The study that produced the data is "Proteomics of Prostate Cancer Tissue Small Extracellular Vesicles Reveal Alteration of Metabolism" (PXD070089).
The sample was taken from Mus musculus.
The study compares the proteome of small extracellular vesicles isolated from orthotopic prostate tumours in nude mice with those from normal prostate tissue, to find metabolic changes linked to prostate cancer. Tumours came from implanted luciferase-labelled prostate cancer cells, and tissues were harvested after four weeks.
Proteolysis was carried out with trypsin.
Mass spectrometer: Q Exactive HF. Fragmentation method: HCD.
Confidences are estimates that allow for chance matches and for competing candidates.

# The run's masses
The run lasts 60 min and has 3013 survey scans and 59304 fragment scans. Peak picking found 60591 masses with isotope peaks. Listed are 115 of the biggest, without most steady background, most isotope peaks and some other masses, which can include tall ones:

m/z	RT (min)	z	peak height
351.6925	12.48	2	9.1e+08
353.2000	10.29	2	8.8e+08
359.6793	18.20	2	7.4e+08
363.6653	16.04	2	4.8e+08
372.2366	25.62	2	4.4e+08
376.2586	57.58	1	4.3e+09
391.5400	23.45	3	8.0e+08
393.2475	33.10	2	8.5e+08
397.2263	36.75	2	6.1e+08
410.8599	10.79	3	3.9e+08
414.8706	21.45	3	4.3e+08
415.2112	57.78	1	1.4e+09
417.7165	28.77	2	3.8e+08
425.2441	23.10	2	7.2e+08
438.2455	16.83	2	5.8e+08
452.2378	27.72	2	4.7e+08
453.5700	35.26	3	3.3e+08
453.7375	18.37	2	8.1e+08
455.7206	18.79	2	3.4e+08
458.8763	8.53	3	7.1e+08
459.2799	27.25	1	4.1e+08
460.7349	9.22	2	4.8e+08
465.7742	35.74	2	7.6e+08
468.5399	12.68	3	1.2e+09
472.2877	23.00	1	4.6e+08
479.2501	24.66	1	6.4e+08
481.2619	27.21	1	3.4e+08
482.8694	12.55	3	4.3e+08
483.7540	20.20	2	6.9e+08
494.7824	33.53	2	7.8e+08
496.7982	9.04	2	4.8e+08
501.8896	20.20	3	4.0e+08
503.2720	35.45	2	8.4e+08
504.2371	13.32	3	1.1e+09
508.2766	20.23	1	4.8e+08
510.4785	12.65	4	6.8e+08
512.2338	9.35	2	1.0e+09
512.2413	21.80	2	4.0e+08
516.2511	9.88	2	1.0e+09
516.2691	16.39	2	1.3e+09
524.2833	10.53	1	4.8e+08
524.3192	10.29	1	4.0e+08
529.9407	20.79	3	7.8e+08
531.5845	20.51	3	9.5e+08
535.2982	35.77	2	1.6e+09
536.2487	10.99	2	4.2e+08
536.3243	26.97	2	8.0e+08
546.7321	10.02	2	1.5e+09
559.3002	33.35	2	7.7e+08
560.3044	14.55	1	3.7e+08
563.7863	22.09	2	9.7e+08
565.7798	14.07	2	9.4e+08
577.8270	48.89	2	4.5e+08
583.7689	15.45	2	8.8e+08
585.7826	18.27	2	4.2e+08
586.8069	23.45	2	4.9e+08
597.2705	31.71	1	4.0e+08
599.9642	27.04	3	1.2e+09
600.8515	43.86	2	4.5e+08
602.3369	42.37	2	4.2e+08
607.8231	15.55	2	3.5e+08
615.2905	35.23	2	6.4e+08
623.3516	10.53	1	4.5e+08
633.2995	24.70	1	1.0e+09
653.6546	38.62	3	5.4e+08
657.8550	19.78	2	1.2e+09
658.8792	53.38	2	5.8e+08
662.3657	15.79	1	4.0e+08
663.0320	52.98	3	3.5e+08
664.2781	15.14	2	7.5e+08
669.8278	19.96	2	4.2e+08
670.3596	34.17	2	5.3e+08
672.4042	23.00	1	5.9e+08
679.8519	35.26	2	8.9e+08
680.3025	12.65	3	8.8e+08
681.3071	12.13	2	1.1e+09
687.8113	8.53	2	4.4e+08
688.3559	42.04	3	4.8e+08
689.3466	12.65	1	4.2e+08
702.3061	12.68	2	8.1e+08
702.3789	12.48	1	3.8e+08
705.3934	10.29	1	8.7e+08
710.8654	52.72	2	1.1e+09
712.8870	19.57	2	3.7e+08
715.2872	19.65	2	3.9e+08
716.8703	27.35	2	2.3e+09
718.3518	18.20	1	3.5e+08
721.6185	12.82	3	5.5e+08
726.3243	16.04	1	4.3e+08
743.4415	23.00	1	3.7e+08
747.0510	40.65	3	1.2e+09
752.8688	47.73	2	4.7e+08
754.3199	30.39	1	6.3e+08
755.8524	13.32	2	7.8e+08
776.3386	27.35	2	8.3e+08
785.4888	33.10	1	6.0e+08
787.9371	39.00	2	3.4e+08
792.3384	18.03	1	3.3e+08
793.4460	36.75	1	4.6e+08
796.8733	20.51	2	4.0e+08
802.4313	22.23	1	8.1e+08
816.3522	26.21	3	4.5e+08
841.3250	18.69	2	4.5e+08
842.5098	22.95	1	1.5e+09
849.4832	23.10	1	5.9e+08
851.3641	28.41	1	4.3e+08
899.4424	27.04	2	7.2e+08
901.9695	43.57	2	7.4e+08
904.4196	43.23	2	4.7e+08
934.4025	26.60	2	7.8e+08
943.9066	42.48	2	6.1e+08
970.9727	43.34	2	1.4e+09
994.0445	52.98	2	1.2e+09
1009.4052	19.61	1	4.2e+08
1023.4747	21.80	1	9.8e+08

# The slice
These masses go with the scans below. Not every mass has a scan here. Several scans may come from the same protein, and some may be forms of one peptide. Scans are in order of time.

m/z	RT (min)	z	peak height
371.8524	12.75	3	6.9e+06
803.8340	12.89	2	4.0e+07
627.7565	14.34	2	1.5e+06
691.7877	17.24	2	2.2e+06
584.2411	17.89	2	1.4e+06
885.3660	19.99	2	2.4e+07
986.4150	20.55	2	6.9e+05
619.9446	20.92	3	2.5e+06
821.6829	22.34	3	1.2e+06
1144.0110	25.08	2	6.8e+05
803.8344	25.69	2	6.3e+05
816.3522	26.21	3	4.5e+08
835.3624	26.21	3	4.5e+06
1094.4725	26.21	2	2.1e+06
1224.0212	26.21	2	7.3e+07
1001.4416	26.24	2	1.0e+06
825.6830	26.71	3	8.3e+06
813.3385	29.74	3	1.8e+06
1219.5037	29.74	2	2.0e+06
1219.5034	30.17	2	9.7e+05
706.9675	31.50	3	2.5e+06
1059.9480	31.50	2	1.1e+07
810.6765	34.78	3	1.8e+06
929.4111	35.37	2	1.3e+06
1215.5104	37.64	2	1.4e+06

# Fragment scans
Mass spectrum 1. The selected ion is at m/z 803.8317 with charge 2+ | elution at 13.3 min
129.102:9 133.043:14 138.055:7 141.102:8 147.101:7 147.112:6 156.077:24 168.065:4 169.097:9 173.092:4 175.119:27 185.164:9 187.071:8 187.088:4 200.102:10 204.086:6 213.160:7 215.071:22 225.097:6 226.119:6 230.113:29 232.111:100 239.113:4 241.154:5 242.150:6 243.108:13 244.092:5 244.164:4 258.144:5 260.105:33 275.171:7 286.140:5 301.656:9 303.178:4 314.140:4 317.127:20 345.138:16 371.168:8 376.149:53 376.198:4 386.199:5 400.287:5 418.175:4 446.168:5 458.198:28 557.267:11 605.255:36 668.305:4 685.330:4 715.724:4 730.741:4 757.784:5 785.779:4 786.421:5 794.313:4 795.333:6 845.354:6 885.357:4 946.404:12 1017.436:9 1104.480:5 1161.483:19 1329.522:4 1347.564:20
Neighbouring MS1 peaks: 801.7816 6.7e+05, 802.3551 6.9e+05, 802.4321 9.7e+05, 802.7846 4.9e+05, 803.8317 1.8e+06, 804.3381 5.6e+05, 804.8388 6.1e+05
Interpreted peaks:
156.077 y1
243.108 y2
314.140 y3
371.168 y4
458.198 y5
557.267 y6
685.330 y7
845.354 y8
946.404 y9
1017.436 y10
1104.480 y11
1161.483 y12
1347.564 y14
260.105 b2
317.127 b3
446.168 b4
225.097 y2-H2O
668.305 y7-NH3
133.043 a1
232.111 a2
418.175 a4
795.333 parent-NH3 2+
173.092 internal AT
187.071 internal GE
244.092 internal GEG
286.140 internal VGE
345.138 internal EGSA
Putative IDs:
1. C(+57.02)VGEGSATC(+57.02)QVSGASH: confident

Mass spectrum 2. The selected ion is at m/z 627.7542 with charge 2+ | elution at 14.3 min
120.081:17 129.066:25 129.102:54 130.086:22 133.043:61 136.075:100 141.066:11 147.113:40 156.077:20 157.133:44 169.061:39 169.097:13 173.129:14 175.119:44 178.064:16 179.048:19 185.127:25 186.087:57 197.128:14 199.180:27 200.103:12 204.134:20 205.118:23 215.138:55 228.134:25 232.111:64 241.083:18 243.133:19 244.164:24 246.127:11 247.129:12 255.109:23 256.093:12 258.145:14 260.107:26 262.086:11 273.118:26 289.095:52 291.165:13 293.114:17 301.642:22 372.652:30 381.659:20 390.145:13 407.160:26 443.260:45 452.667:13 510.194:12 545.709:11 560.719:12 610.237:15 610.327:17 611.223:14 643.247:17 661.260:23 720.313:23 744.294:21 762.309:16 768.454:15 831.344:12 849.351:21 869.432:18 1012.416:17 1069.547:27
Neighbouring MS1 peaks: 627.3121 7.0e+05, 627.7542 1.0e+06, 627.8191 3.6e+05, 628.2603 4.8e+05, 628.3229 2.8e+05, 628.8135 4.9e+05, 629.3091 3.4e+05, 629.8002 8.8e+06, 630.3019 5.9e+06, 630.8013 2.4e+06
Interpreted peaks:
205.118 y2
260.107 b2
661.260 b7
762.309 b8
643.247 b7-H2O
744.294 b8-H2O
133.043 a1
232.111 a2
Putative IDs:
1. C(+57.02)VGEGSATC(+57.02)QVS: likely

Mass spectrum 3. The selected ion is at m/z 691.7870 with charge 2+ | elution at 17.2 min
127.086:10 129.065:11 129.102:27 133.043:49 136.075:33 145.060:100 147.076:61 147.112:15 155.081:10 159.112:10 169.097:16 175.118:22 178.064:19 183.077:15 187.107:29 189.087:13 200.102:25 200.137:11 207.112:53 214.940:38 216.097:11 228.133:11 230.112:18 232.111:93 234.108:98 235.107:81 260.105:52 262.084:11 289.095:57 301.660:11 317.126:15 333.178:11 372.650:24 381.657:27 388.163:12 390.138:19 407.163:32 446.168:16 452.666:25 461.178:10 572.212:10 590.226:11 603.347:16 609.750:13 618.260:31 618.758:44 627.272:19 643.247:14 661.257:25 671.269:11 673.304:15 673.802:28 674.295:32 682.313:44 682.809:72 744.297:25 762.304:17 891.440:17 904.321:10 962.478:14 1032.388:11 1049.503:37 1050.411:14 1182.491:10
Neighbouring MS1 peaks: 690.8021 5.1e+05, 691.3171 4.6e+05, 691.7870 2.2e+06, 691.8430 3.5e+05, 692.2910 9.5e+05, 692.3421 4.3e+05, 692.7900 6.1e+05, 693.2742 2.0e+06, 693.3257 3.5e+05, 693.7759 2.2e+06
Compared with scan 1, this peptide measures about 224.09 Da lighter. Recurring here: that scan's b2, b3 and b4. Shifted by that mass: that scan's y4 to 147.076 (y2 here), y5 to 234.108 (y3 here), y6 to 333.178 (y4 here).
Interpreted peaks:
147.076 y2
234.108 y3
333.178 y4
260.105 b2
317.126 b3
446.168 b4
590.226 b6
661.257 b7
762.304 b8
129.065 y2-H2O
216.097 y3-H2O
572.212 b6-H2O
643.247 b7-H2O
744.297 b8-H2O
904.321 b9-H2O
1032.388 b10-H2O
133.043 a1
232.111 a2
388.163 internal C(+57.02)QV
461.178 internal ATC(+57.02)Q
Putative IDs:
1. C(+57.02)VGEGSATC(+57.02)QVSGA: confident

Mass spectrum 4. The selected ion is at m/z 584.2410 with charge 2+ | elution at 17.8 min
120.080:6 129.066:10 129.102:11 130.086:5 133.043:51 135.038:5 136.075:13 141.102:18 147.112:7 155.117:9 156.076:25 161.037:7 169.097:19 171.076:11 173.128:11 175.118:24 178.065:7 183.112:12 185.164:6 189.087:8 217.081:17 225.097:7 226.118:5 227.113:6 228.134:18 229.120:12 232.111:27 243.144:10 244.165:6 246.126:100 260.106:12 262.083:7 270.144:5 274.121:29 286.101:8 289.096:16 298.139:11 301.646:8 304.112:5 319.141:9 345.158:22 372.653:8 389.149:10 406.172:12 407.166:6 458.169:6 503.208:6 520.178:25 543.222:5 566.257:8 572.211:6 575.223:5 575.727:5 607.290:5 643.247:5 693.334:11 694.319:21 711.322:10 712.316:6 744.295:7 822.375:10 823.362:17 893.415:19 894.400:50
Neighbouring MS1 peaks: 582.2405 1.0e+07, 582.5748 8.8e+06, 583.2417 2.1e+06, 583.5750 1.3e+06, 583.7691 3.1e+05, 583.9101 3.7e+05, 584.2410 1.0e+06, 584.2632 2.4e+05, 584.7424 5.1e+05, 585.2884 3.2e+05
Interpreted peaks:
406.172 y3
260.106 b2
228.134 y2-H2O
229.120 y2-NH3
389.149 y3-NH3
572.211 b6-H2O
643.247 b7-H2O
744.295 b8-H2O
133.043 a1
232.111 a2
575.727 parent-NH3 2+
Putative IDs:
1. C(+57.02)VGEGSATC(+57.02)QV: possible

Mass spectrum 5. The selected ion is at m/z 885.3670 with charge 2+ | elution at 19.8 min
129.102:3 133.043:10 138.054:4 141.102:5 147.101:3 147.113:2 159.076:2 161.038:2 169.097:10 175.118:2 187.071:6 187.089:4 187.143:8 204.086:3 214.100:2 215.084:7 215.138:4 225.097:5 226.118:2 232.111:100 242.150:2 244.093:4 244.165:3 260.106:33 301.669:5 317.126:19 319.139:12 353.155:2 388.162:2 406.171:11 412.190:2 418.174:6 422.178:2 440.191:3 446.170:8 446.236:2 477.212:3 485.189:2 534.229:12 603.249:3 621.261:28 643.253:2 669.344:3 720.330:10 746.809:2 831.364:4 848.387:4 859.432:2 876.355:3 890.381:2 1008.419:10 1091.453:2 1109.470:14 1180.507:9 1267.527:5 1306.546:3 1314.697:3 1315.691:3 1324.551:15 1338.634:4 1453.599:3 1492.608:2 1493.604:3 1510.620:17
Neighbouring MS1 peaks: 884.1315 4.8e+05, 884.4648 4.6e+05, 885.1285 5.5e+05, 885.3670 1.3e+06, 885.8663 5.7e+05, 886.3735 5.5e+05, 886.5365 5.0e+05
Relative to scan 1, this peptide measures about 163.07 Da heavier. Recurring here: that scan's b2, b3 and b4. Moved by the same mass: scan 1's y1 to 319.139 (y2 here), y2 to 406.171 (y3 here), y3 to 477.212 (y4 here), y4 to 534.229 (y5 here), y5 to 621.261 (y6 here).
Interpreted peaks:
319.139 y2
406.171 y3
477.212 y4
534.229 y5
621.261 y6
720.330 y7
848.387 y8
1008.419 y9
1109.470 y10
1180.507 y11
1267.527 y12
1324.551 y13
1453.599 y14
1510.620 y15
260.106 b2
317.126 b3
446.170 b4
388.162 y3-H2O
603.249 y6-H2O
831.364 y8-NH3
1091.453 y10-H2O
1306.546 y13-H2O
1492.608 y15-H2O
1493.604 y15-NH3
746.809 y15-H2O 2+
643.253 b7-H2O
133.043 a1
232.111 a2
418.174 a4
876.355 parent-H2O 2+
159.076 internal SA
187.071 internal GE
225.097 internal SH
244.093 internal GEG
353.155 internal GASH
Putative IDs:
1. C(+57.02)VGEGSATC(+57.02)QVSGASHY: confident

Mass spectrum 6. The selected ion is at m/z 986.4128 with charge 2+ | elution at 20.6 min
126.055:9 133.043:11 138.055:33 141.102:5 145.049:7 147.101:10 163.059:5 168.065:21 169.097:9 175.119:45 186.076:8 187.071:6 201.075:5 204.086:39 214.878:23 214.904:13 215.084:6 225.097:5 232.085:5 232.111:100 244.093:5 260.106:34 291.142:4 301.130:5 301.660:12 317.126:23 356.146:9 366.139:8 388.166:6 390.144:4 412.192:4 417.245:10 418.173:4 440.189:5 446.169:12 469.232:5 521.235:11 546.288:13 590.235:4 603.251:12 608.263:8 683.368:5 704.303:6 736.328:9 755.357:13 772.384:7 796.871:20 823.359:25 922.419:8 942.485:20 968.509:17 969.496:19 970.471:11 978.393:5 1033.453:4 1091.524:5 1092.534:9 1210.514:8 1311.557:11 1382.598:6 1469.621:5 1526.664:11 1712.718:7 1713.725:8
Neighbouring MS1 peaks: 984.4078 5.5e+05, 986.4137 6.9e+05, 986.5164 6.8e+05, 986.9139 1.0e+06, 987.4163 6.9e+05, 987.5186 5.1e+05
Relative to scan 5, the neutral mass is about 202.09 Da heavier. Recurring here: that scan's b2, b3 and b4. Moved by the same mass: scan 5's y2 to 521.235 (y4 here), y3 to 608.263 (y5 here), y5 to 736.328 (y7 here), y6 to 823.359 (y8 here), y7 to 922.419 (y9 here).
Interpreted peaks:
521.235 y4
608.263 y5
736.328 y7
823.359 y8
922.419 y9
1210.514 y11
1311.557 y12
1382.598 y13
1469.621 y14
1526.664 y15
1712.718 y17
260.106 b2
317.126 b3
446.169 b4
590.235 b6
1033.453 y10-NH3
133.043 a1
232.111 a2
418.173 a4
244.093 internal GEG
388.166 internal C(+57.02)QV
390.144 internal TC(+57.02)Q
1713.725 y17 isotope
Putative IDs:
1. C(+57.02)VGEGSATC(+57.02)QVSGASHYTT: confident

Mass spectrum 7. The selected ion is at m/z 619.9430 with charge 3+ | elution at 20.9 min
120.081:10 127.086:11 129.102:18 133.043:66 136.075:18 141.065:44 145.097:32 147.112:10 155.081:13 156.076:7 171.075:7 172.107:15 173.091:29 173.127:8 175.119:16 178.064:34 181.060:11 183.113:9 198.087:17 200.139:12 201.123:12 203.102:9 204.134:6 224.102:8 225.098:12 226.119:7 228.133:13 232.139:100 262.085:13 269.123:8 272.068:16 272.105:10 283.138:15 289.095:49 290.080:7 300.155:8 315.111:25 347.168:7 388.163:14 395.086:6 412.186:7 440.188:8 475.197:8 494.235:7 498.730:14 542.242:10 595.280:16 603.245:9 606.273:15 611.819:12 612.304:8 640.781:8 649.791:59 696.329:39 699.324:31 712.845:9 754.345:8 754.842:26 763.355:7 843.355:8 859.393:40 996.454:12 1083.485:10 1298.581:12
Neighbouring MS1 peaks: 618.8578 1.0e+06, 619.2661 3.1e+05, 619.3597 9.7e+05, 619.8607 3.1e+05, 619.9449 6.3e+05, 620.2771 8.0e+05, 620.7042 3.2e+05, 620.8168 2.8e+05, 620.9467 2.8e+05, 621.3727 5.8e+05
Interpreted peaks:
175.119 y1
232.139 y2
347.168 y3
494.235 y4
595.280 y5
696.329 y6
859.393 y7
996.454 y8
498.730 y8 2+
1083.485 y9
542.242 y9 2+
606.273 y11 2+
1298.581 y12
649.791 y12 2+
699.324 y13 2+
763.355 y14 2+
173.091 b2
640.781 y12-H2O 2+
754.345 y14-H2O 2+
754.842 y14-NH3 2+
155.081 b2-H2O
315.111 b3-H2O
145.097 a2
200.139 internal QV-CO
203.102 internal TT
225.098 internal SH
228.133 internal QV
262.085 internal TC(+57.02)
289.095 internal C(+57.02)Q
388.163 internal C(+57.02)QV
475.197 internal C(+57.02)QVS
120.081 immonium F
133.043 immonium C(cam)
136.075 immonium Y
Putative IDs:
1. ATC(+57.02)QVSGASHYTTFDGR: confident

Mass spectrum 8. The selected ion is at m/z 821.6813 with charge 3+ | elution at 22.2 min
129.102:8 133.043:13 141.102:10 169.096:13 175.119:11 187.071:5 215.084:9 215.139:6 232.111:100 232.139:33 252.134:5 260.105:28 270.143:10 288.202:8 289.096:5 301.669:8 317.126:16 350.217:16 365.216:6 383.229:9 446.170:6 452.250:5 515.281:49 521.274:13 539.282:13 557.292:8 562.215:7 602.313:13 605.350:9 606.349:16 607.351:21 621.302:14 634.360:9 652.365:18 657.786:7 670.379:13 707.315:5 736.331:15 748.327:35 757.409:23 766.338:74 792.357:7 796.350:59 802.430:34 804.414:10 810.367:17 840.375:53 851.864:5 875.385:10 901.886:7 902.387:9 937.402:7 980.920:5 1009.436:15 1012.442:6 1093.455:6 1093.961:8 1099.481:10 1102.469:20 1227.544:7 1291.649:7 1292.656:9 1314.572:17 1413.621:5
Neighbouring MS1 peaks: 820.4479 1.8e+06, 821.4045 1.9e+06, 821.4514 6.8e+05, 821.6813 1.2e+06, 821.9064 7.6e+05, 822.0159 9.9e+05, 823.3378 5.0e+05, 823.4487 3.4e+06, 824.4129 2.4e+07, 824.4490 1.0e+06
Interpreted peaks: no assignments
Putative IDs: no confident match

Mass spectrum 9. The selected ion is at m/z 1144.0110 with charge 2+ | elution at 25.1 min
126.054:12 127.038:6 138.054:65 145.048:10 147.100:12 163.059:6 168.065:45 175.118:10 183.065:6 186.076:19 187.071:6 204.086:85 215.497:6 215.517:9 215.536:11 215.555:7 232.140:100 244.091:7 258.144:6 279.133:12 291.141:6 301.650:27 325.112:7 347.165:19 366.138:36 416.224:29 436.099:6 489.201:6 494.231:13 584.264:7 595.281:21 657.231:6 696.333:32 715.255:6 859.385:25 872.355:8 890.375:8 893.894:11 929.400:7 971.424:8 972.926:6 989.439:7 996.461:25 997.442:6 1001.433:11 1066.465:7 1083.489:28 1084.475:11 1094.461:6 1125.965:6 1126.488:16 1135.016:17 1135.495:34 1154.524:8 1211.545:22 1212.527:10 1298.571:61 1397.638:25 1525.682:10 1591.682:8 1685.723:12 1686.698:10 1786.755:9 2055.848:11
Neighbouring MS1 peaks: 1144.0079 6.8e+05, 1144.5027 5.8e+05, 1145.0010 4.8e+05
Compared with scan 7, the neutral mass is about 429.20 Da heavier. Shared peaks include that scan's y3, y4, y5, y6, y7, y8, y9 and y12.
Interpreted peaks:
175.118 y1
232.140 y2
347.165 y3
494.231 y4
595.281 y5
696.333 y6
859.385 y7
996.461 y8
1083.489 y9
1154.524 y10
1211.545 y11
1298.571 y12
1397.638 y13
1525.682 y14
1685.723 y15
1786.755 y16
893.894 y16 2+
929.400 y17 2+
972.926 y18 2+
1001.433 y19 2+
1094.461 y21 2+
890.375 b9
989.439 b10
1591.682 b16
2055.848 b20
1066.465 y9-NH3
584.264 b7-H2O
872.355 b9-H2O
971.424 b10-H2O
258.144 a3
1135.016 parent-H2O 2+
1135.495 parent-NH3 2+
187.071 internal GE
244.091 internal GEG
Putative IDs:
1. VGEGSATC(+57.02)QVSGASHYTTFDGR: confident

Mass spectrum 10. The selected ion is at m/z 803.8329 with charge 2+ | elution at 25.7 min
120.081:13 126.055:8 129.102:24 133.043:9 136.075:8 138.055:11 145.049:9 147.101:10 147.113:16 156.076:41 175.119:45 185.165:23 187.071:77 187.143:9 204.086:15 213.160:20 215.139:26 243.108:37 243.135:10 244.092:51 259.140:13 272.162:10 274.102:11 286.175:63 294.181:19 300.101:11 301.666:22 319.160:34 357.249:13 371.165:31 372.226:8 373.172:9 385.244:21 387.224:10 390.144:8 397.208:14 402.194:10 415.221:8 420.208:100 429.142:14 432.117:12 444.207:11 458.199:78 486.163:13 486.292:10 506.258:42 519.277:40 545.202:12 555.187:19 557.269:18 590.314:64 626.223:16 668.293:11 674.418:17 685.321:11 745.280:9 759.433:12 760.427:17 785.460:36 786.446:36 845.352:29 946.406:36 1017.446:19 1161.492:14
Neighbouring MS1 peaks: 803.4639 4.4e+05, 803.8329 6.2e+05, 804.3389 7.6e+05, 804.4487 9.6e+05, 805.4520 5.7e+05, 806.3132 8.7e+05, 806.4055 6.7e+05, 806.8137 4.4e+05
The same precursor as scan 1, but 12 min later. Recurring here: scan 1's y4, y5, y6, y7, y8, y9, y10 and y12.
Interpreted peaks:
156.076 y1
243.108 y2
371.165 y4
458.199 y5
557.269 y6
685.321 y7
845.352 y8
946.406 y9
1017.446 y10
1161.492 y12
668.293 y7-NH3
133.043 a1
244.092 internal GEG
274.102 internal EGS
390.144 internal TC(+57.02)Q
Putative IDs:
1. C(+57.02)VGEGSATC(+57.02)QVSGASH: confident

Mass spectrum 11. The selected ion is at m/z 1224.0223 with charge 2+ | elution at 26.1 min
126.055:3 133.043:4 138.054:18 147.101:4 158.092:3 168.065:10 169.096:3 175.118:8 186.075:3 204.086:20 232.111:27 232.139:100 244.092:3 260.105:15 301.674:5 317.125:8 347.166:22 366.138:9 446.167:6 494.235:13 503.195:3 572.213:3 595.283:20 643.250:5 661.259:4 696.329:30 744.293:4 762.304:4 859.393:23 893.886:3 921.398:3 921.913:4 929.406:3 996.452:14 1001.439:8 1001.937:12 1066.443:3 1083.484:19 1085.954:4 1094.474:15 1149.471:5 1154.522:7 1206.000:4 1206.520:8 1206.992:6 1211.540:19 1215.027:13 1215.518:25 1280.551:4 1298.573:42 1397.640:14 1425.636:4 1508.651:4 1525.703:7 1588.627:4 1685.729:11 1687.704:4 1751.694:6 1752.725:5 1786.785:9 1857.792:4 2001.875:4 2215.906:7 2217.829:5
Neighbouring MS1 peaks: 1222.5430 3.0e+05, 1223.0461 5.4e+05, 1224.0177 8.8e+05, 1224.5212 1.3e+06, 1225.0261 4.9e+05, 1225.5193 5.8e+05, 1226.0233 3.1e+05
Against scan 9, this peptide measures about 160.02 Da heavier. Shared peaks include scan 9's y13, y14, y15, y16, y16 2+, y17 2+, y19 2+ and y21 2+. Shifted by that mass: that scan's b10 to 1149.471 (b11 here), b16 to 1751.694 (b17 here), b20 to 2215.906 (b21 here).
Interpreted peaks:
175.118 y1
232.139 y2
347.166 y3
494.235 y4
595.283 y5
696.329 y6
859.393 y7
996.452 y8
1083.484 y9
1154.522 y10
1211.540 y11
1298.573 y12
1397.640 y13
1525.703 y14
1685.729 y15
1786.785 y16
893.886 y16 2+
1857.792 y17
929.406 y17 2+
2001.875 y19
1001.439 y19 2+
1094.474 y21 2+
260.105 b2
317.125 b3
446.167 b4
503.195 b5
661.259 b7
762.304 b8
1149.471 b11
1588.627 b16
1751.694 b17
2215.906 b21
158.092 y1-NH3
1066.443 y9-NH3
1280.551 y12-H2O
1508.651 y14-NH3
1085.954 y21-NH3 2+
572.213 b6-H2O
643.250 b7-H2O
744.293 b8-H2O
133.043 a1
232.111 a2
1215.027 parent-H2O 2+
1215.518 parent-NH3 2+
244.092 internal GEG
1001.937 y19 2+ isotope
Putative IDs:
1. C(+57.02)VGEGSATC(+57.02)QVSGASHYTTFDGR: confident

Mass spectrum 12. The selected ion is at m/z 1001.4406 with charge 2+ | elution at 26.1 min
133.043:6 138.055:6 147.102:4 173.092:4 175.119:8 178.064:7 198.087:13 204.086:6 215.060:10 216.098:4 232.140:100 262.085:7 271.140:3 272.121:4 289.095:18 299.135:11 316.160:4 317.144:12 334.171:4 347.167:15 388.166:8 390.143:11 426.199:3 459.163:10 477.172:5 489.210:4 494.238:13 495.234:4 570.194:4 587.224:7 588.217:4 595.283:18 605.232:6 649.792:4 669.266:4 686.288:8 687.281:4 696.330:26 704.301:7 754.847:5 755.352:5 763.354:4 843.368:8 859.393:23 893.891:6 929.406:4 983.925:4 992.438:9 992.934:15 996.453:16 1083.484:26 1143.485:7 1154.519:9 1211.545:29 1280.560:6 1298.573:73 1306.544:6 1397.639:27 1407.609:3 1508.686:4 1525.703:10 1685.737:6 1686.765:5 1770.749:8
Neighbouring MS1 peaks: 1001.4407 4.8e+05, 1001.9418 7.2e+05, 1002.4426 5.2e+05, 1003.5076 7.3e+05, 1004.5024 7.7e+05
Relative to scan 7, the neutral mass is about 144.06 Da heavier. The peaks in common include scan 7's y5, y6, y7, y8, y9, y12, y12 2+ and y14 2+. Shifted by that mass: that scan's b2 to 317.144 (b4 here).
Interpreted peaks:
175.119 y1
232.140 y2
347.167 y3
494.238 y4
595.283 y5
696.330 y6
859.393 y7
996.453 y8
1083.484 y9
1154.519 y10
1211.545 y11
1298.573 y12
649.792 y12 2+
1397.639 y13
1525.703 y14
763.354 y14 2+
1685.737 y15
843.368 y15 2+
893.891 y16 2+
929.406 y17 2+
216.098 b3
317.144 b4
477.172 b5
605.232 b6
704.301 b7
1143.485 b12
1306.544 b13
1770.749 b17
1280.560 y12-H2O
1508.686 y14-NH3
754.847 y14-NH3 2+
198.087 b3-H2O
299.135 b4-H2O
459.163 b5-H2O
587.224 b6-H2O
686.288 b7-H2O
687.281 b7-NH3
992.438 parent-H2O 2+
992.934 parent-NH3 2+
173.092 internal AT
262.085 internal TC(+57.02)
289.095 internal C(+57.02)Q
388.166 internal C(+57.02)QV
390.143 internal TC(+57.02)Q
489.210 internal TC(+57.02)QV
133.043 immonium C(cam)
755.352 y14-NH3 2+ isotope
Putative IDs:
1. GSATC(+57.02)QVSGASHYTTFDGR: confident

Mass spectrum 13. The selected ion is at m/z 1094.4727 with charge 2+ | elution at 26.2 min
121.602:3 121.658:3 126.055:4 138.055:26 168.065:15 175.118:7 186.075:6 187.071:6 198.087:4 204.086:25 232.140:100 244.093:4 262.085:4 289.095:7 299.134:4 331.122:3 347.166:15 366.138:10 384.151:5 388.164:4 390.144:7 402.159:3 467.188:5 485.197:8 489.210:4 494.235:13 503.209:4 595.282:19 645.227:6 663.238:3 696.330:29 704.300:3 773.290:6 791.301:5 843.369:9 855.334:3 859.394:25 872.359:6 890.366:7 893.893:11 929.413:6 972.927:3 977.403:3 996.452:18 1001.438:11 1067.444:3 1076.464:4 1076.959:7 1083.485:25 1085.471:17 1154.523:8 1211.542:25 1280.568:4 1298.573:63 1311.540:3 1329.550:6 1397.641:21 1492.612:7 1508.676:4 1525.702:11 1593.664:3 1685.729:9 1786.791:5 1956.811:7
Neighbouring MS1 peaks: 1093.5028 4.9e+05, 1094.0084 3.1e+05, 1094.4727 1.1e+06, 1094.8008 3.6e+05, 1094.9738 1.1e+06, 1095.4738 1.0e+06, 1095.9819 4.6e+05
Relative to scan 9, the neutral mass is about 99.08 Da lighter. Shared peaks include that scan's y13, y14, y15, y16, y16 2+, y17 2+, y18 2+ and y19 2+. Shifted by that mass: scan 9's b9 to 791.301 (b8 here), b10 to 890.366 (b9 here), b16 to 1492.612 (b15 here), b20 to 1956.811 (b19 here).
Interpreted peaks:
175.118 y1
232.140 y2
347.166 y3
494.235 y4
595.282 y5
696.330 y6
859.394 y7
996.452 y8
1083.485 y9
1154.523 y10
1211.542 y11
1298.573 y12
1397.641 y13
1525.702 y14
1685.729 y15
843.369 y15 2+
1786.791 y16
893.893 y16 2+
929.413 y17 2+
972.927 y18 2+
1001.438 y19 2+
187.071 b2
244.093 b3
331.122 b4
402.159 b5
503.209 b6
663.238 b7
791.301 b8
890.366 b9
977.403 b10
1329.550 b14
1492.612 b15
1593.664 b16
1956.811 b19
1280.568 y12-H2O
1508.676 y14-NH3
384.151 b5-H2O
485.197 b6-H2O
645.227 b7-H2O
773.290 b8-H2O
872.359 b9-H2O
1311.540 b14-H2O
1085.471 parent-H2O 2+
262.085 internal TC(+57.02)
289.095 internal C(+57.02)Q
388.164 internal C(+57.02)QV
390.144 internal TC(+57.02)Q
489.210 internal TC(+57.02)QV
Putative IDs:
1. GEGSATC(+57.02)QVSGASHYTTFDGR: confident

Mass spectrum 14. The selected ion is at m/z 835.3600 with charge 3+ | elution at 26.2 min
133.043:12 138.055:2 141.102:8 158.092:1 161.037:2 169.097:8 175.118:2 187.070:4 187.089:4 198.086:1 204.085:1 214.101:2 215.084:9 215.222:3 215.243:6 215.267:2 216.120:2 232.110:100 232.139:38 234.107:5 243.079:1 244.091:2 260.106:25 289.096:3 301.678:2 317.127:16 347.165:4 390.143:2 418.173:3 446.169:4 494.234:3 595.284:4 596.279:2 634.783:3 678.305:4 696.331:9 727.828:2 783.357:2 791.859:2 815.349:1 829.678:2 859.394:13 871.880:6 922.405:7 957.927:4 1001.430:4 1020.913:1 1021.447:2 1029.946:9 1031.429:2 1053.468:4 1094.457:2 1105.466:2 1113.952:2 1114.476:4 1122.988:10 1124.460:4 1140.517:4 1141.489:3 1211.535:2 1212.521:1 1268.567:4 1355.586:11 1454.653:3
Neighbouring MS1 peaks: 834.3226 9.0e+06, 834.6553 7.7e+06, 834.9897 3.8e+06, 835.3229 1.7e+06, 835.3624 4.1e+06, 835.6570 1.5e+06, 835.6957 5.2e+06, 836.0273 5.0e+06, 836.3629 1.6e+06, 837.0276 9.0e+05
Against scan 11, the neutral mass is about 57.03 Da heavier. Recurring here: scan 11's b4, y1, y2, y3, y4, y5, y6 and y7. Moved by the same mass: that scan's y8 to 1053.468, y9 to 1140.517, y10 to 1211.535, y11 to 1268.567, y12 to 1355.586.
Interpreted peaks:
175.118 y1
232.139 y2
347.165 y3
494.234 y4
595.284 y5
696.331 y6
859.394 y7
1053.468 y8
1140.517 y9
1211.535 y10
1268.567 y11
634.783 y11 2+
1355.586 y12
678.305 y12 2+
1454.653 y13
727.828 y13 2+
791.859 y14 2+
871.880 y15 2+
922.405 y16 2+
957.927 y17 2+
1001.430 y18 2+
1029.946 y19 2+
1094.457 y20 2+
1122.988 y21 2+
260.106 b2
317.127 b3
446.169 b4
158.092 y1-NH3
783.357 y14-NH3 2+
1021.447 y19-NH3 2+
1114.476 y21-NH3 2+
133.043 a1
232.110 a2
418.173 a4
829.678 parent-NH3 3+
187.070 internal GE
244.091 internal GEG
289.096 internal C(+57.02)Q
390.143 internal TC(+57.02)Q
Putative IDs:
1. C(+57.02)VGEGSATC(+57.02)QVSGASH(+57.02)YTTFDGR: probable

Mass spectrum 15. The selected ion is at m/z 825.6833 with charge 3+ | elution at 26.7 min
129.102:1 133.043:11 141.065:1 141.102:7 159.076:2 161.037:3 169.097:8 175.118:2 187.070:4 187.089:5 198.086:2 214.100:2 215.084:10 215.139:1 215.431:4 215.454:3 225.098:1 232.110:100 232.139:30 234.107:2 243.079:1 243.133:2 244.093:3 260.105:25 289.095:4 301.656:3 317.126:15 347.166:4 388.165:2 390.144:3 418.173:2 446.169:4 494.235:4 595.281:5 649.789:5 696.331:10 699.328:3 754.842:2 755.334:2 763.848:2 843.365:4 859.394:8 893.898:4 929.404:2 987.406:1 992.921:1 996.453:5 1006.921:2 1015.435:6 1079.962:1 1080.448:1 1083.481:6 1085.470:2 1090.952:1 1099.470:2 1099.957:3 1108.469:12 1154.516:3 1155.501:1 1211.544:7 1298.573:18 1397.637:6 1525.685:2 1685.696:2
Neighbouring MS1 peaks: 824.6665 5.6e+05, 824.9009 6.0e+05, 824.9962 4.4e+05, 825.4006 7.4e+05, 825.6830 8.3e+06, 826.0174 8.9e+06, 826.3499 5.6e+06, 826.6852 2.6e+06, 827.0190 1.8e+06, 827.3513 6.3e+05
Against scan 11, the neutral mass is about 28.00 Da heavier. Recurring here: scan 11's y9, y10, y11, y12, y13, y14, y16 2+ and y17 2+. Moved by the same mass, divided by the ion's charge: that scan's y19 2+ to 1015.435, y21 2+ to 1108.469.
Interpreted peaks:
175.118 y1
232.139 y2
347.166 y3
494.235 y4
595.281 y5
696.331 y6
859.394 y7
996.453 y8
1083.481 y9
1154.516 y10
1211.544 y11
1298.573 y12
649.789 y12 2+
1397.637 y13
699.328 y13 2+
1525.685 y14
843.365 y15 2+
893.898 y16 2+
929.404 y17 2+
1015.435 y19 2+
1079.962 y20 2+
1108.469 y21 2+
260.105 b2
317.126 b3
446.169 b4
754.842 y14-NH3 2+
1006.921 y19-NH3 2+
1099.470 y21-H2O 2+
1099.957 y21-NH3 2+
133.043 a1
232.110 a2
418.173 a4
141.065 internal AS-H2O
159.076 internal AS
187.070 internal GE
225.098 internal SH
244.093 internal GEG
289.095 internal C(+57.02)Q
388.165 internal C(+57.02)QV
390.144 internal TC(+57.02)Q
Putative IDs:
1. C(+57.02)VGEGS(+27.99)ATC(+57.02)QVSGASHYTTFDGR: probable

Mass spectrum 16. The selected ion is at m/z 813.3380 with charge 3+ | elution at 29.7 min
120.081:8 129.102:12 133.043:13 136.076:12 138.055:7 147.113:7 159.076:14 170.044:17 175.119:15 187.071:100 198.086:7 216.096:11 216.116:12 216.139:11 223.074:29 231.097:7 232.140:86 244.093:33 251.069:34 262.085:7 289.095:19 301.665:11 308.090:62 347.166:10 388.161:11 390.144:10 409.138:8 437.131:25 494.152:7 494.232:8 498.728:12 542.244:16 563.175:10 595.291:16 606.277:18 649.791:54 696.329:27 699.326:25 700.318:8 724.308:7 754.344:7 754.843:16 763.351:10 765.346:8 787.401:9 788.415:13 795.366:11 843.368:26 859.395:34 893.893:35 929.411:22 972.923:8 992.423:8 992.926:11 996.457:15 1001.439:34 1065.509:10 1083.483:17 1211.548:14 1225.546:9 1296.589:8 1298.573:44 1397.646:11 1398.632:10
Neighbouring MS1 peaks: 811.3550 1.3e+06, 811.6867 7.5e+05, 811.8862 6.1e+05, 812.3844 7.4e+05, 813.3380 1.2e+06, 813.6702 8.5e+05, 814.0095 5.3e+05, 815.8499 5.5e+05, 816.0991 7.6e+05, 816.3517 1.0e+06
Against scan 11, this peptide measures about 9.04 Da lighter. The peaks in common include scan 11's y8, y9, y11, y12, y13, y16 2+, y17 2+ and y19 2+. Moved by the same mass: scan 11's b2 to 251.069, b3 to 308.090, b4 to 437.131, b5 to 494.152.
Interpreted peaks:
175.119 y1
232.140 y2
347.166 y3
494.232 y4
595.291 y5
696.329 y6
859.395 y7
996.457 y8
498.728 y8 2+
1083.483 y9
542.244 y9 2+
1211.548 y11
606.277 y11 2+
1298.573 y12
649.791 y12 2+
1397.646 y13
699.326 y13 2+
763.351 y14 2+
843.368 y15 2+
893.893 y16 2+
929.411 y17 2+
972.923 y18 2+
1001.439 y19 2+
251.069 b2
308.090 b3
437.131 b4
494.152 b5
754.344 y14-H2O 2+
754.843 y14-NH3 2+
992.423 y19-H2O 2+
992.926 y19-NH3 2+
563.175 b6-H2O
223.074 a2
409.138 a4
159.076 internal SA
187.071 internal GE
198.086 internal GSA-H2O
216.096 internal GSA
244.093 internal GEG
262.085 internal TC(+57.02)
289.095 internal C(+57.02)Q
388.161 internal C(+57.02)QV
390.144 internal TC(+57.02)Q
120.081 immonium F
133.043 immonium C(cam)
136.076 immonium Y
Putative IDs:
1. C(+47.98)VGEGSATC(+57.02)QVSGASHYTTFDGR: probable

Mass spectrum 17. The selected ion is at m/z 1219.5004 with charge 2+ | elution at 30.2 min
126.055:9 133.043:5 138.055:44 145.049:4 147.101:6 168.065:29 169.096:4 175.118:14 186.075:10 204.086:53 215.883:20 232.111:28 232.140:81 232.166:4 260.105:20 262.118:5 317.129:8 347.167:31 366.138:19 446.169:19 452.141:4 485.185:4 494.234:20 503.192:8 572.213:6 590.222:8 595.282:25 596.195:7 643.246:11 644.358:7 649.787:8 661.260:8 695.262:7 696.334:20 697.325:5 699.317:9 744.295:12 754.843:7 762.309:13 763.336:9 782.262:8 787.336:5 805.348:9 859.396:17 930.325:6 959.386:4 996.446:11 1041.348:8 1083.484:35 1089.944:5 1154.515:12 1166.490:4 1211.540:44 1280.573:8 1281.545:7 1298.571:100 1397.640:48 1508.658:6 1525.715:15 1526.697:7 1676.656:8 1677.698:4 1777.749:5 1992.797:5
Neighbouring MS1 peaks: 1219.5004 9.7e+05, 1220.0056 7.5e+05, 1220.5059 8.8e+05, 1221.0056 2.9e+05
The same neutral mass as scan 16, at another charge and at about the same time. A modification may sit on another residue here, which would move the fragments between the two sites. Shared peaks include scan 16's y7, y8, y9, y11, y12, y12 2+, y13 and y13 2+.
Interpreted peaks:
175.118 y1
232.140 y2
347.167 y3
494.234 y4
595.282 y5
696.334 y6
859.396 y7
996.446 y8
1083.484 y9
1154.515 y10
1211.540 y11
1298.571 y12
649.787 y12 2+
1397.640 y13
699.317 y13 2+
1525.715 y14
1777.749 y16
1992.797 y19
1089.944 y21 2+
260.105 b2
317.129 b3
446.169 b4
503.192 b5
590.222 b6
661.260 b7
762.309 b8
1041.348 b10
1280.573 y12-H2O
1281.545 y12-NH3
1508.658 y14-NH3
754.843 y14-NH3 2+
959.386 y18-H2O 2+
485.185 b5-H2O
572.213 b6-H2O
643.246 b7-H2O
744.295 b8-H2O
133.043 a1
232.111 a2
452.141 internal ATC(+47.98)Q
Putative IDs:
1. C(+57.02)VGEGSATC(+47.98)QVSGASHYTTFDGR: probable

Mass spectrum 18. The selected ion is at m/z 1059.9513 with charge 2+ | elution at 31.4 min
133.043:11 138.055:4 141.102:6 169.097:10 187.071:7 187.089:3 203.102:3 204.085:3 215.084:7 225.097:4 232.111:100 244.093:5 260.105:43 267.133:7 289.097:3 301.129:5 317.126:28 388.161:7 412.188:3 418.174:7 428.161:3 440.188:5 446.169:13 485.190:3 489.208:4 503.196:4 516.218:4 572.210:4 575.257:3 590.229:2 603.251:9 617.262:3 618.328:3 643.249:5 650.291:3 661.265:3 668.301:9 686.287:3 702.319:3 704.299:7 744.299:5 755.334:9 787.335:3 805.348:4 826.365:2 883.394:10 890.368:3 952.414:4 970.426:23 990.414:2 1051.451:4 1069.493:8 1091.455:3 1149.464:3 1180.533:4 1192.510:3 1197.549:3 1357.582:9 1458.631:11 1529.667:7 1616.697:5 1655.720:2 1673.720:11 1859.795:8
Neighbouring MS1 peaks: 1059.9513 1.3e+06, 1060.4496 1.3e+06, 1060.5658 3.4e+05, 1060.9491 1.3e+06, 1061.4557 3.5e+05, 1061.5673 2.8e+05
Against scan 6, this peptide measures about 147.08 Da heavier. Recurring here: scan 6's b2, b3, b4 and b6. Shifted by that mass: that scan's y4 to 668.301 (y5 here), y5 to 755.334 (y6 here), y7 to 883.394 (y8 here), y8 to 970.426 (y9 here), y9 to 1069.493 (y10 here).
Interpreted peaks:
267.133 y2
668.301 y5
755.334 y6
826.365 y7
883.394 y8
970.426 y9
1069.493 y10
1197.549 y11
1357.582 y12
1458.631 y13
1529.667 y14
1616.697 y15
1673.720 y16
1859.795 y18
260.105 b2
317.126 b3
446.169 b4
503.196 b5
590.229 b6
661.265 b7
1149.464 b11
650.291 y5-H2O
952.414 y9-H2O
1180.533 y11-NH3
1655.720 y16-H2O
428.161 b4-H2O
572.210 b6-H2O
643.249 b7-H2O
744.299 b8-H2O
133.043 a1
232.111 a2
418.174 a4
187.071 internal GE
203.102 internal TT
225.097 internal SH
244.093 internal GEG
289.097 internal C(+57.02)Q
301.129 internal HY
388.161 internal C(+57.02)QV
489.208 internal TC(+57.02)QV
Putative IDs:
1. C(+57.02)VGEGSATC(+57.02)QVSGASHYTTF: confident

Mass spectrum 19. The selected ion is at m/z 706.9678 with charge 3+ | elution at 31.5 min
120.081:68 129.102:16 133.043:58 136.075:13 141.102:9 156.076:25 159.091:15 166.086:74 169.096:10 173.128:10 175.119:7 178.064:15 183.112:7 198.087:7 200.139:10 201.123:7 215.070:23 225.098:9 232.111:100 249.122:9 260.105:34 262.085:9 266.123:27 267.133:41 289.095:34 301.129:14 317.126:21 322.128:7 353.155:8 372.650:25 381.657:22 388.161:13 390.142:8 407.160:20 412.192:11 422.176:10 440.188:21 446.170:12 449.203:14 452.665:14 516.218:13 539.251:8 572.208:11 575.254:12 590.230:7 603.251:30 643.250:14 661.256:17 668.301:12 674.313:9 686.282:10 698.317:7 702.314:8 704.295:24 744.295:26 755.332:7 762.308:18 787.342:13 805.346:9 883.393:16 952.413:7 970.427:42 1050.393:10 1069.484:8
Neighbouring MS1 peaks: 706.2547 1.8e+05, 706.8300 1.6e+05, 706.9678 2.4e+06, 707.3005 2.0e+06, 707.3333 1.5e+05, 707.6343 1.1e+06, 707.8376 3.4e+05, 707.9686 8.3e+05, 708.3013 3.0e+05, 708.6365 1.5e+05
The same neutral mass as scan 18, in a different charge state and at about the same time. The peaks in common include that scan's b6, b7, y2, y5, y6, y8, y9 and y10.
Interpreted peaks:
166.086 y1
267.133 y2
668.301 y5
755.332 y6
883.393 y8
970.427 y9
1069.484 y10
260.105 b2
317.126 b3
446.170 b4
590.230 b6
661.256 b7
762.308 b8
1050.393 b10
249.122 y2-H2O
952.413 y9-H2O
572.208 b6-H2O
643.250 b7-H2O
744.295 b8-H2O
133.043 a1
232.111 a2
225.098 internal SH
262.085 internal TC(+57.02)
289.095 internal C(+57.02)Q
301.129 internal HY
353.155 internal GASH
388.161 internal C(+57.02)QV
390.142 internal TC(+57.02)Q
120.081 immonium F
136.075 immonium Y
Putative IDs:
1. C(+57.02)VGEGSATC(+57.02)QVSGASHYTTF: confident

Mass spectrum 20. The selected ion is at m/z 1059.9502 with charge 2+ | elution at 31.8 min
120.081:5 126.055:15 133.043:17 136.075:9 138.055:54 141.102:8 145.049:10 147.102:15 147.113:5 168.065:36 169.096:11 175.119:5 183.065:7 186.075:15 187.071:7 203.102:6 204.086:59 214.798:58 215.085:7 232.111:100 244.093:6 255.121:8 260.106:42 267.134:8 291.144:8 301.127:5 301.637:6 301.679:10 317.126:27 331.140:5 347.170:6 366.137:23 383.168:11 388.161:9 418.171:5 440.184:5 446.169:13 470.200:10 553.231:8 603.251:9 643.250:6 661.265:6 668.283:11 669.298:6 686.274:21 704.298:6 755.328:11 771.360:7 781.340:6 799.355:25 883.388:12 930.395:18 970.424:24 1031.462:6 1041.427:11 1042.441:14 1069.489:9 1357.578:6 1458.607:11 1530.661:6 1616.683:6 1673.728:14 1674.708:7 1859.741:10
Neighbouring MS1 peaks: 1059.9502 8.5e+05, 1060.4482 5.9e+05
Same precursor as scan 18 and at about the same time. Recurring here: that scan's y6, y8, y9, y10, y12, y13, y15 and y16.
Interpreted peaks:
267.134 y2
755.328 y6
883.388 y8
970.424 y9
1069.489 y10
1357.578 y12
1458.607 y13
1616.683 y15
1673.728 y16
930.395 y18 2+
260.106 b2
317.126 b3
446.169 b4
661.265 b7
643.250 b7-H2O
133.043 a1
232.111 a2
418.171 a4
244.093 internal GEG
388.161 internal C(+57.02)QV
120.081 immonium F
136.075 immonium Y
Putative IDs:
1. C(+57.02)VGEGSATC(+57.02)QVSGASHYTTF: confident

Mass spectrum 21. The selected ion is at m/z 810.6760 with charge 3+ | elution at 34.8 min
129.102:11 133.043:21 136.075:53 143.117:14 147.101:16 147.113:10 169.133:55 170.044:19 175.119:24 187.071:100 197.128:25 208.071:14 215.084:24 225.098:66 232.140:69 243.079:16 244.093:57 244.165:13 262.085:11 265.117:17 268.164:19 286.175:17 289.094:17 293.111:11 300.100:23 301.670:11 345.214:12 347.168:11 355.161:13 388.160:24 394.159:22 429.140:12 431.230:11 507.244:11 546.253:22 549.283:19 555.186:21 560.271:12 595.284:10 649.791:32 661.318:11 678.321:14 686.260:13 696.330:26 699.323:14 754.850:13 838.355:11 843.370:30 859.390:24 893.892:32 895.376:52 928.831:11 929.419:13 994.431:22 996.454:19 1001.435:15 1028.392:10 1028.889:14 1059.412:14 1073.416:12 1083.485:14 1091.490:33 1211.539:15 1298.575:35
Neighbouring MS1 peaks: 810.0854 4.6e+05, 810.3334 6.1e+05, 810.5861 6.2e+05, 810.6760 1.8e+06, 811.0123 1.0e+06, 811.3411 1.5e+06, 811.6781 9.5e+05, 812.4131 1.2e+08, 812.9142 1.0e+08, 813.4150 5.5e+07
Compared with scan 11, this peptide measures about 17.02 Da lighter. Recurring here: that scan's y7, y8, y9, y11, y12, y16 2+, y17 2+ and y19 2+. Shifted by that mass: that scan's b2 to 243.079, b3 to 300.100, b4 to 429.140.
Interpreted peaks:
175.119 y1
232.140 y2
347.168 y3
595.284 y5
696.330 y6
859.390 y7
996.454 y8
1083.485 y9
1211.539 y11
1298.575 y12
649.791 y12 2+
699.323 y13 2+
843.370 y15 2+
893.892 y16 2+
929.419 y17 2+
1001.435 y19 2+
243.079 b2
300.100 b3
429.140 b4
678.321 y6-H2O
555.186 b6-H2O
215.084 a2
244.093 internal GEG
388.160 internal SHY
133.043 immonium C(cam)
136.075 immonium Y
Putative IDs:
1. C(+39.99)VGEGSATC(+57.02)QVSGASHYTTFDGR: likely

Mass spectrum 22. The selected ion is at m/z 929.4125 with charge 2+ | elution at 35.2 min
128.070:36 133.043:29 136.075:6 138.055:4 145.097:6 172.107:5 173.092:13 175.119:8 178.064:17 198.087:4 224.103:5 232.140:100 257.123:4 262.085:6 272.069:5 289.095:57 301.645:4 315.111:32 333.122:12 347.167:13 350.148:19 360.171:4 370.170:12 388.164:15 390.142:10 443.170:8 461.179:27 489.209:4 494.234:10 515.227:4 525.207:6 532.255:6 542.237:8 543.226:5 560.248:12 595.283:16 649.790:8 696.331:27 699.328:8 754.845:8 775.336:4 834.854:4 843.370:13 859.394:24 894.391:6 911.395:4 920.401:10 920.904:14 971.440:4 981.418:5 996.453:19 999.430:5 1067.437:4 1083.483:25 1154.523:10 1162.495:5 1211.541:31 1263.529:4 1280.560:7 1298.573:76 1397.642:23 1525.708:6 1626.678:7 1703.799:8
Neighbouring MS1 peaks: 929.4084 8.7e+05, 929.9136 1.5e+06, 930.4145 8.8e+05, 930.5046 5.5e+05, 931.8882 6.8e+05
The same neutral mass as scan 7, at another charge, but 14 min later. Shared peaks include that scan's y5, y6, y7, y8, y9, y12, y12 2+ and y13 2+.
Interpreted peaks:
175.119 y1
232.140 y2
347.167 y3
494.234 y4
595.283 y5
696.331 y6
859.394 y7
996.453 y8
1083.483 y9
1154.523 y10
1211.541 y11
1298.573 y12
649.790 y12 2+
1397.642 y13
699.328 y13 2+
1525.708 y14
843.370 y15 2+
173.092 b2
333.122 b3
461.179 b4
560.248 b5
775.336 b8
999.430 b10
1162.495 b11
1263.529 b12
1626.678 b15
1280.560 y12-H2O
754.845 y14-NH3 2+
834.854 y15-NH3 2+
315.111 b3-H2O
443.170 b4-H2O
543.226 b5-NH3
981.418 b10-H2O
145.097 a2
532.255 a5
971.440 a10
920.401 parent-H2O 2+
920.904 parent-NH3 2+
262.085 internal TC(+57.02)
289.095 internal C(+57.02)Q
388.164 internal C(+57.02)QV
390.142 internal TC(+57.02)Q
489.209 internal TC(+57.02)QV
133.043 immonium C(cam)
136.075 immonium Y
Putative IDs:
1. ATC(+57.02)QVSGASHYTTFDGR: confident

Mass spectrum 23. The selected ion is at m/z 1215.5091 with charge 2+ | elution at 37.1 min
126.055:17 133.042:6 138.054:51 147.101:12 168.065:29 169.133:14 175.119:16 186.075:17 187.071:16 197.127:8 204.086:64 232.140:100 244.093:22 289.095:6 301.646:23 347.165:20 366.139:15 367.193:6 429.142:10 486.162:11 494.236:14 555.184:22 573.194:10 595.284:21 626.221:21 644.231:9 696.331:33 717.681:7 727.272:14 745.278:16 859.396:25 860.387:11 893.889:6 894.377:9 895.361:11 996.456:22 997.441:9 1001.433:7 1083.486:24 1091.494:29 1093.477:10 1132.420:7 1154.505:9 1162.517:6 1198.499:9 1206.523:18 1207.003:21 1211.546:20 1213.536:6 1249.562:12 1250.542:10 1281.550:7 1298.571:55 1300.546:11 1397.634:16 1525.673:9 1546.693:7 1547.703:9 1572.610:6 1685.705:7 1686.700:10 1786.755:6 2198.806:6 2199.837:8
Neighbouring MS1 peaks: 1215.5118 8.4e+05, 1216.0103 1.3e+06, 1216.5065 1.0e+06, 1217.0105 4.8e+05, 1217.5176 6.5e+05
Compared with scan 11, this peptide measures about 17.03 Da lighter. Recurring here: scan 11's y11, y12, y13, y14, y15, y16, y16 2+ and y19 2+. Shifted by that mass: scan 11's b4 to 429.142, b5 to 486.162, b7 to 644.231, b8 to 745.278, b11 to 1132.420.
Interpreted peaks:
175.119 y1
232.140 y2
347.165 y3
494.236 y4
595.284 y5
696.331 y6
859.396 y7
996.456 y8
1083.486 y9
1154.505 y10
1211.546 y11
1298.571 y12
1397.634 y13
1525.673 y14
1685.705 y15
1786.755 y16
893.889 y16 2+
1001.433 y19 2+
429.142 b4
486.162 b5
573.194 b6
644.231 b7
745.278 b8
1132.420 b11
1281.550 y12-NH3
555.184 b6-H2O
626.221 b7-H2O
727.272 b8-H2O
1206.523 parent-H2O 2+
1207.003 parent-NH3 2+
187.071 internal GE
244.093 internal GEG
289.095 internal C(+57.02)Q
133.042 immonium C(cam)
1686.700 y15 isotope
Putative IDs:
1. C(+39.99)VGEGSATC(+57.02)QVSGASHYTTFDGR: likely

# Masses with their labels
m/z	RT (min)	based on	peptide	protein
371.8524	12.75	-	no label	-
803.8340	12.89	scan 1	C(+57.02)VGEGSATC(+57.02)QVSGASH	Fcgbpl1
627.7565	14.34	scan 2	C(+57.02)VGEGSATC(+57.02)QVS (uncertain)	Fcgbpl1, if the peptide is right
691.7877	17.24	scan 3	C(+57.02)VGEGSATC(+57.02)QVSGA	Fcgbpl1
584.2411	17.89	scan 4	C(+57.02)VGEGSATC(+57.02)QV (uncertain)	Fcgbpl1, if the peptide is right
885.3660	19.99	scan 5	C(+57.02)VGEGSATC(+57.02)QVSGASHY	Fcgbpl1
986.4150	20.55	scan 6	C(+57.02)VGEGSATC(+57.02)QVSGASHYTT	Fcgbpl1
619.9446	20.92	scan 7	ATC(+57.02)QVSGASHYTTFDGR	Fcgbpl1
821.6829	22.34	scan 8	no label	-
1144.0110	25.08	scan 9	VGEGSATC(+57.02)QVSGASHYTTFDGR	Fcgbpl1
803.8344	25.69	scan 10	C(+57.02)VGEGSATC(+57.02)QVSGASH	Fcgbpl1
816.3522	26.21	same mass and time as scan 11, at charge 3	C(+57.02)VGEGSATC(+57.02)QVSGASHYTTFDGR	Fcgbpl1
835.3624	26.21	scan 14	C(+57.02)VGEGSATC(+57.02)QVSGASH(+57.02)YTTFDGR	Fcgbpl1
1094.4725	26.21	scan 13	GEGSATC(+57.02)QVSGASHYTTFDGR	Fcgbpl1
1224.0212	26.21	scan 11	C(+57.02)VGEGSATC(+57.02)QVSGASHYTTFDGR	Fcgbpl1
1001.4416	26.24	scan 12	GSATC(+57.02)QVSGASHYTTFDGR	Fcgbpl1
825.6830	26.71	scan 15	C(+57.02)VGEGS(+27.99)ATC(+57.02)QVSGASHYTTFDGR	Fcgbpl1
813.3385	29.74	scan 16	C(+47.98)VGEGSATC(+57.02)QVSGASHYTTFDGR	Fcgbpl1
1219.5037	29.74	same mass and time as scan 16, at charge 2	C(+47.98)VGEGSATC(+57.02)QVSGASHYTTFDGR	Fcgbpl1
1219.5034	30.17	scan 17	C(+57.02)VGEGSATC(+47.98)QVSGASHYTTFDGR	Fcgbpl1
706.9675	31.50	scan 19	C(+57.02)VGEGSATC(+57.02)QVSGASHYTTF	Fcgbpl1
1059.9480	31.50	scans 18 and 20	C(+57.02)VGEGSATC(+57.02)QVSGASHYTTF	Fcgbpl1
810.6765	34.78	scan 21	C(+39.99)VGEGSATC(+57.02)QVSGASHYTTFDGR (uncertain)	Fcgbpl1, if the peptide is right
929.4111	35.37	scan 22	ATC(+57.02)QVSGASHYTTFDGR	Fcgbpl1
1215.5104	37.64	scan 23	C(+39.99)VGEGSATC(+57.02)QVSGASHYTTFDGR (uncertain)	Fcgbpl1, if the peptide is right

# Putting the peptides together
- Scans 1, 3, 5, 6, 7, 9, 10, 11, 12, 13, 14, 15, 16, 17, 18, 19, 20 and 22: 10 peptides of Mucin-2 (Fcgbpl1, E9PVG8). These scans cover residues 826-848 of its 2581 residues. Scans 2, 4, 21 and 23 may belong here too.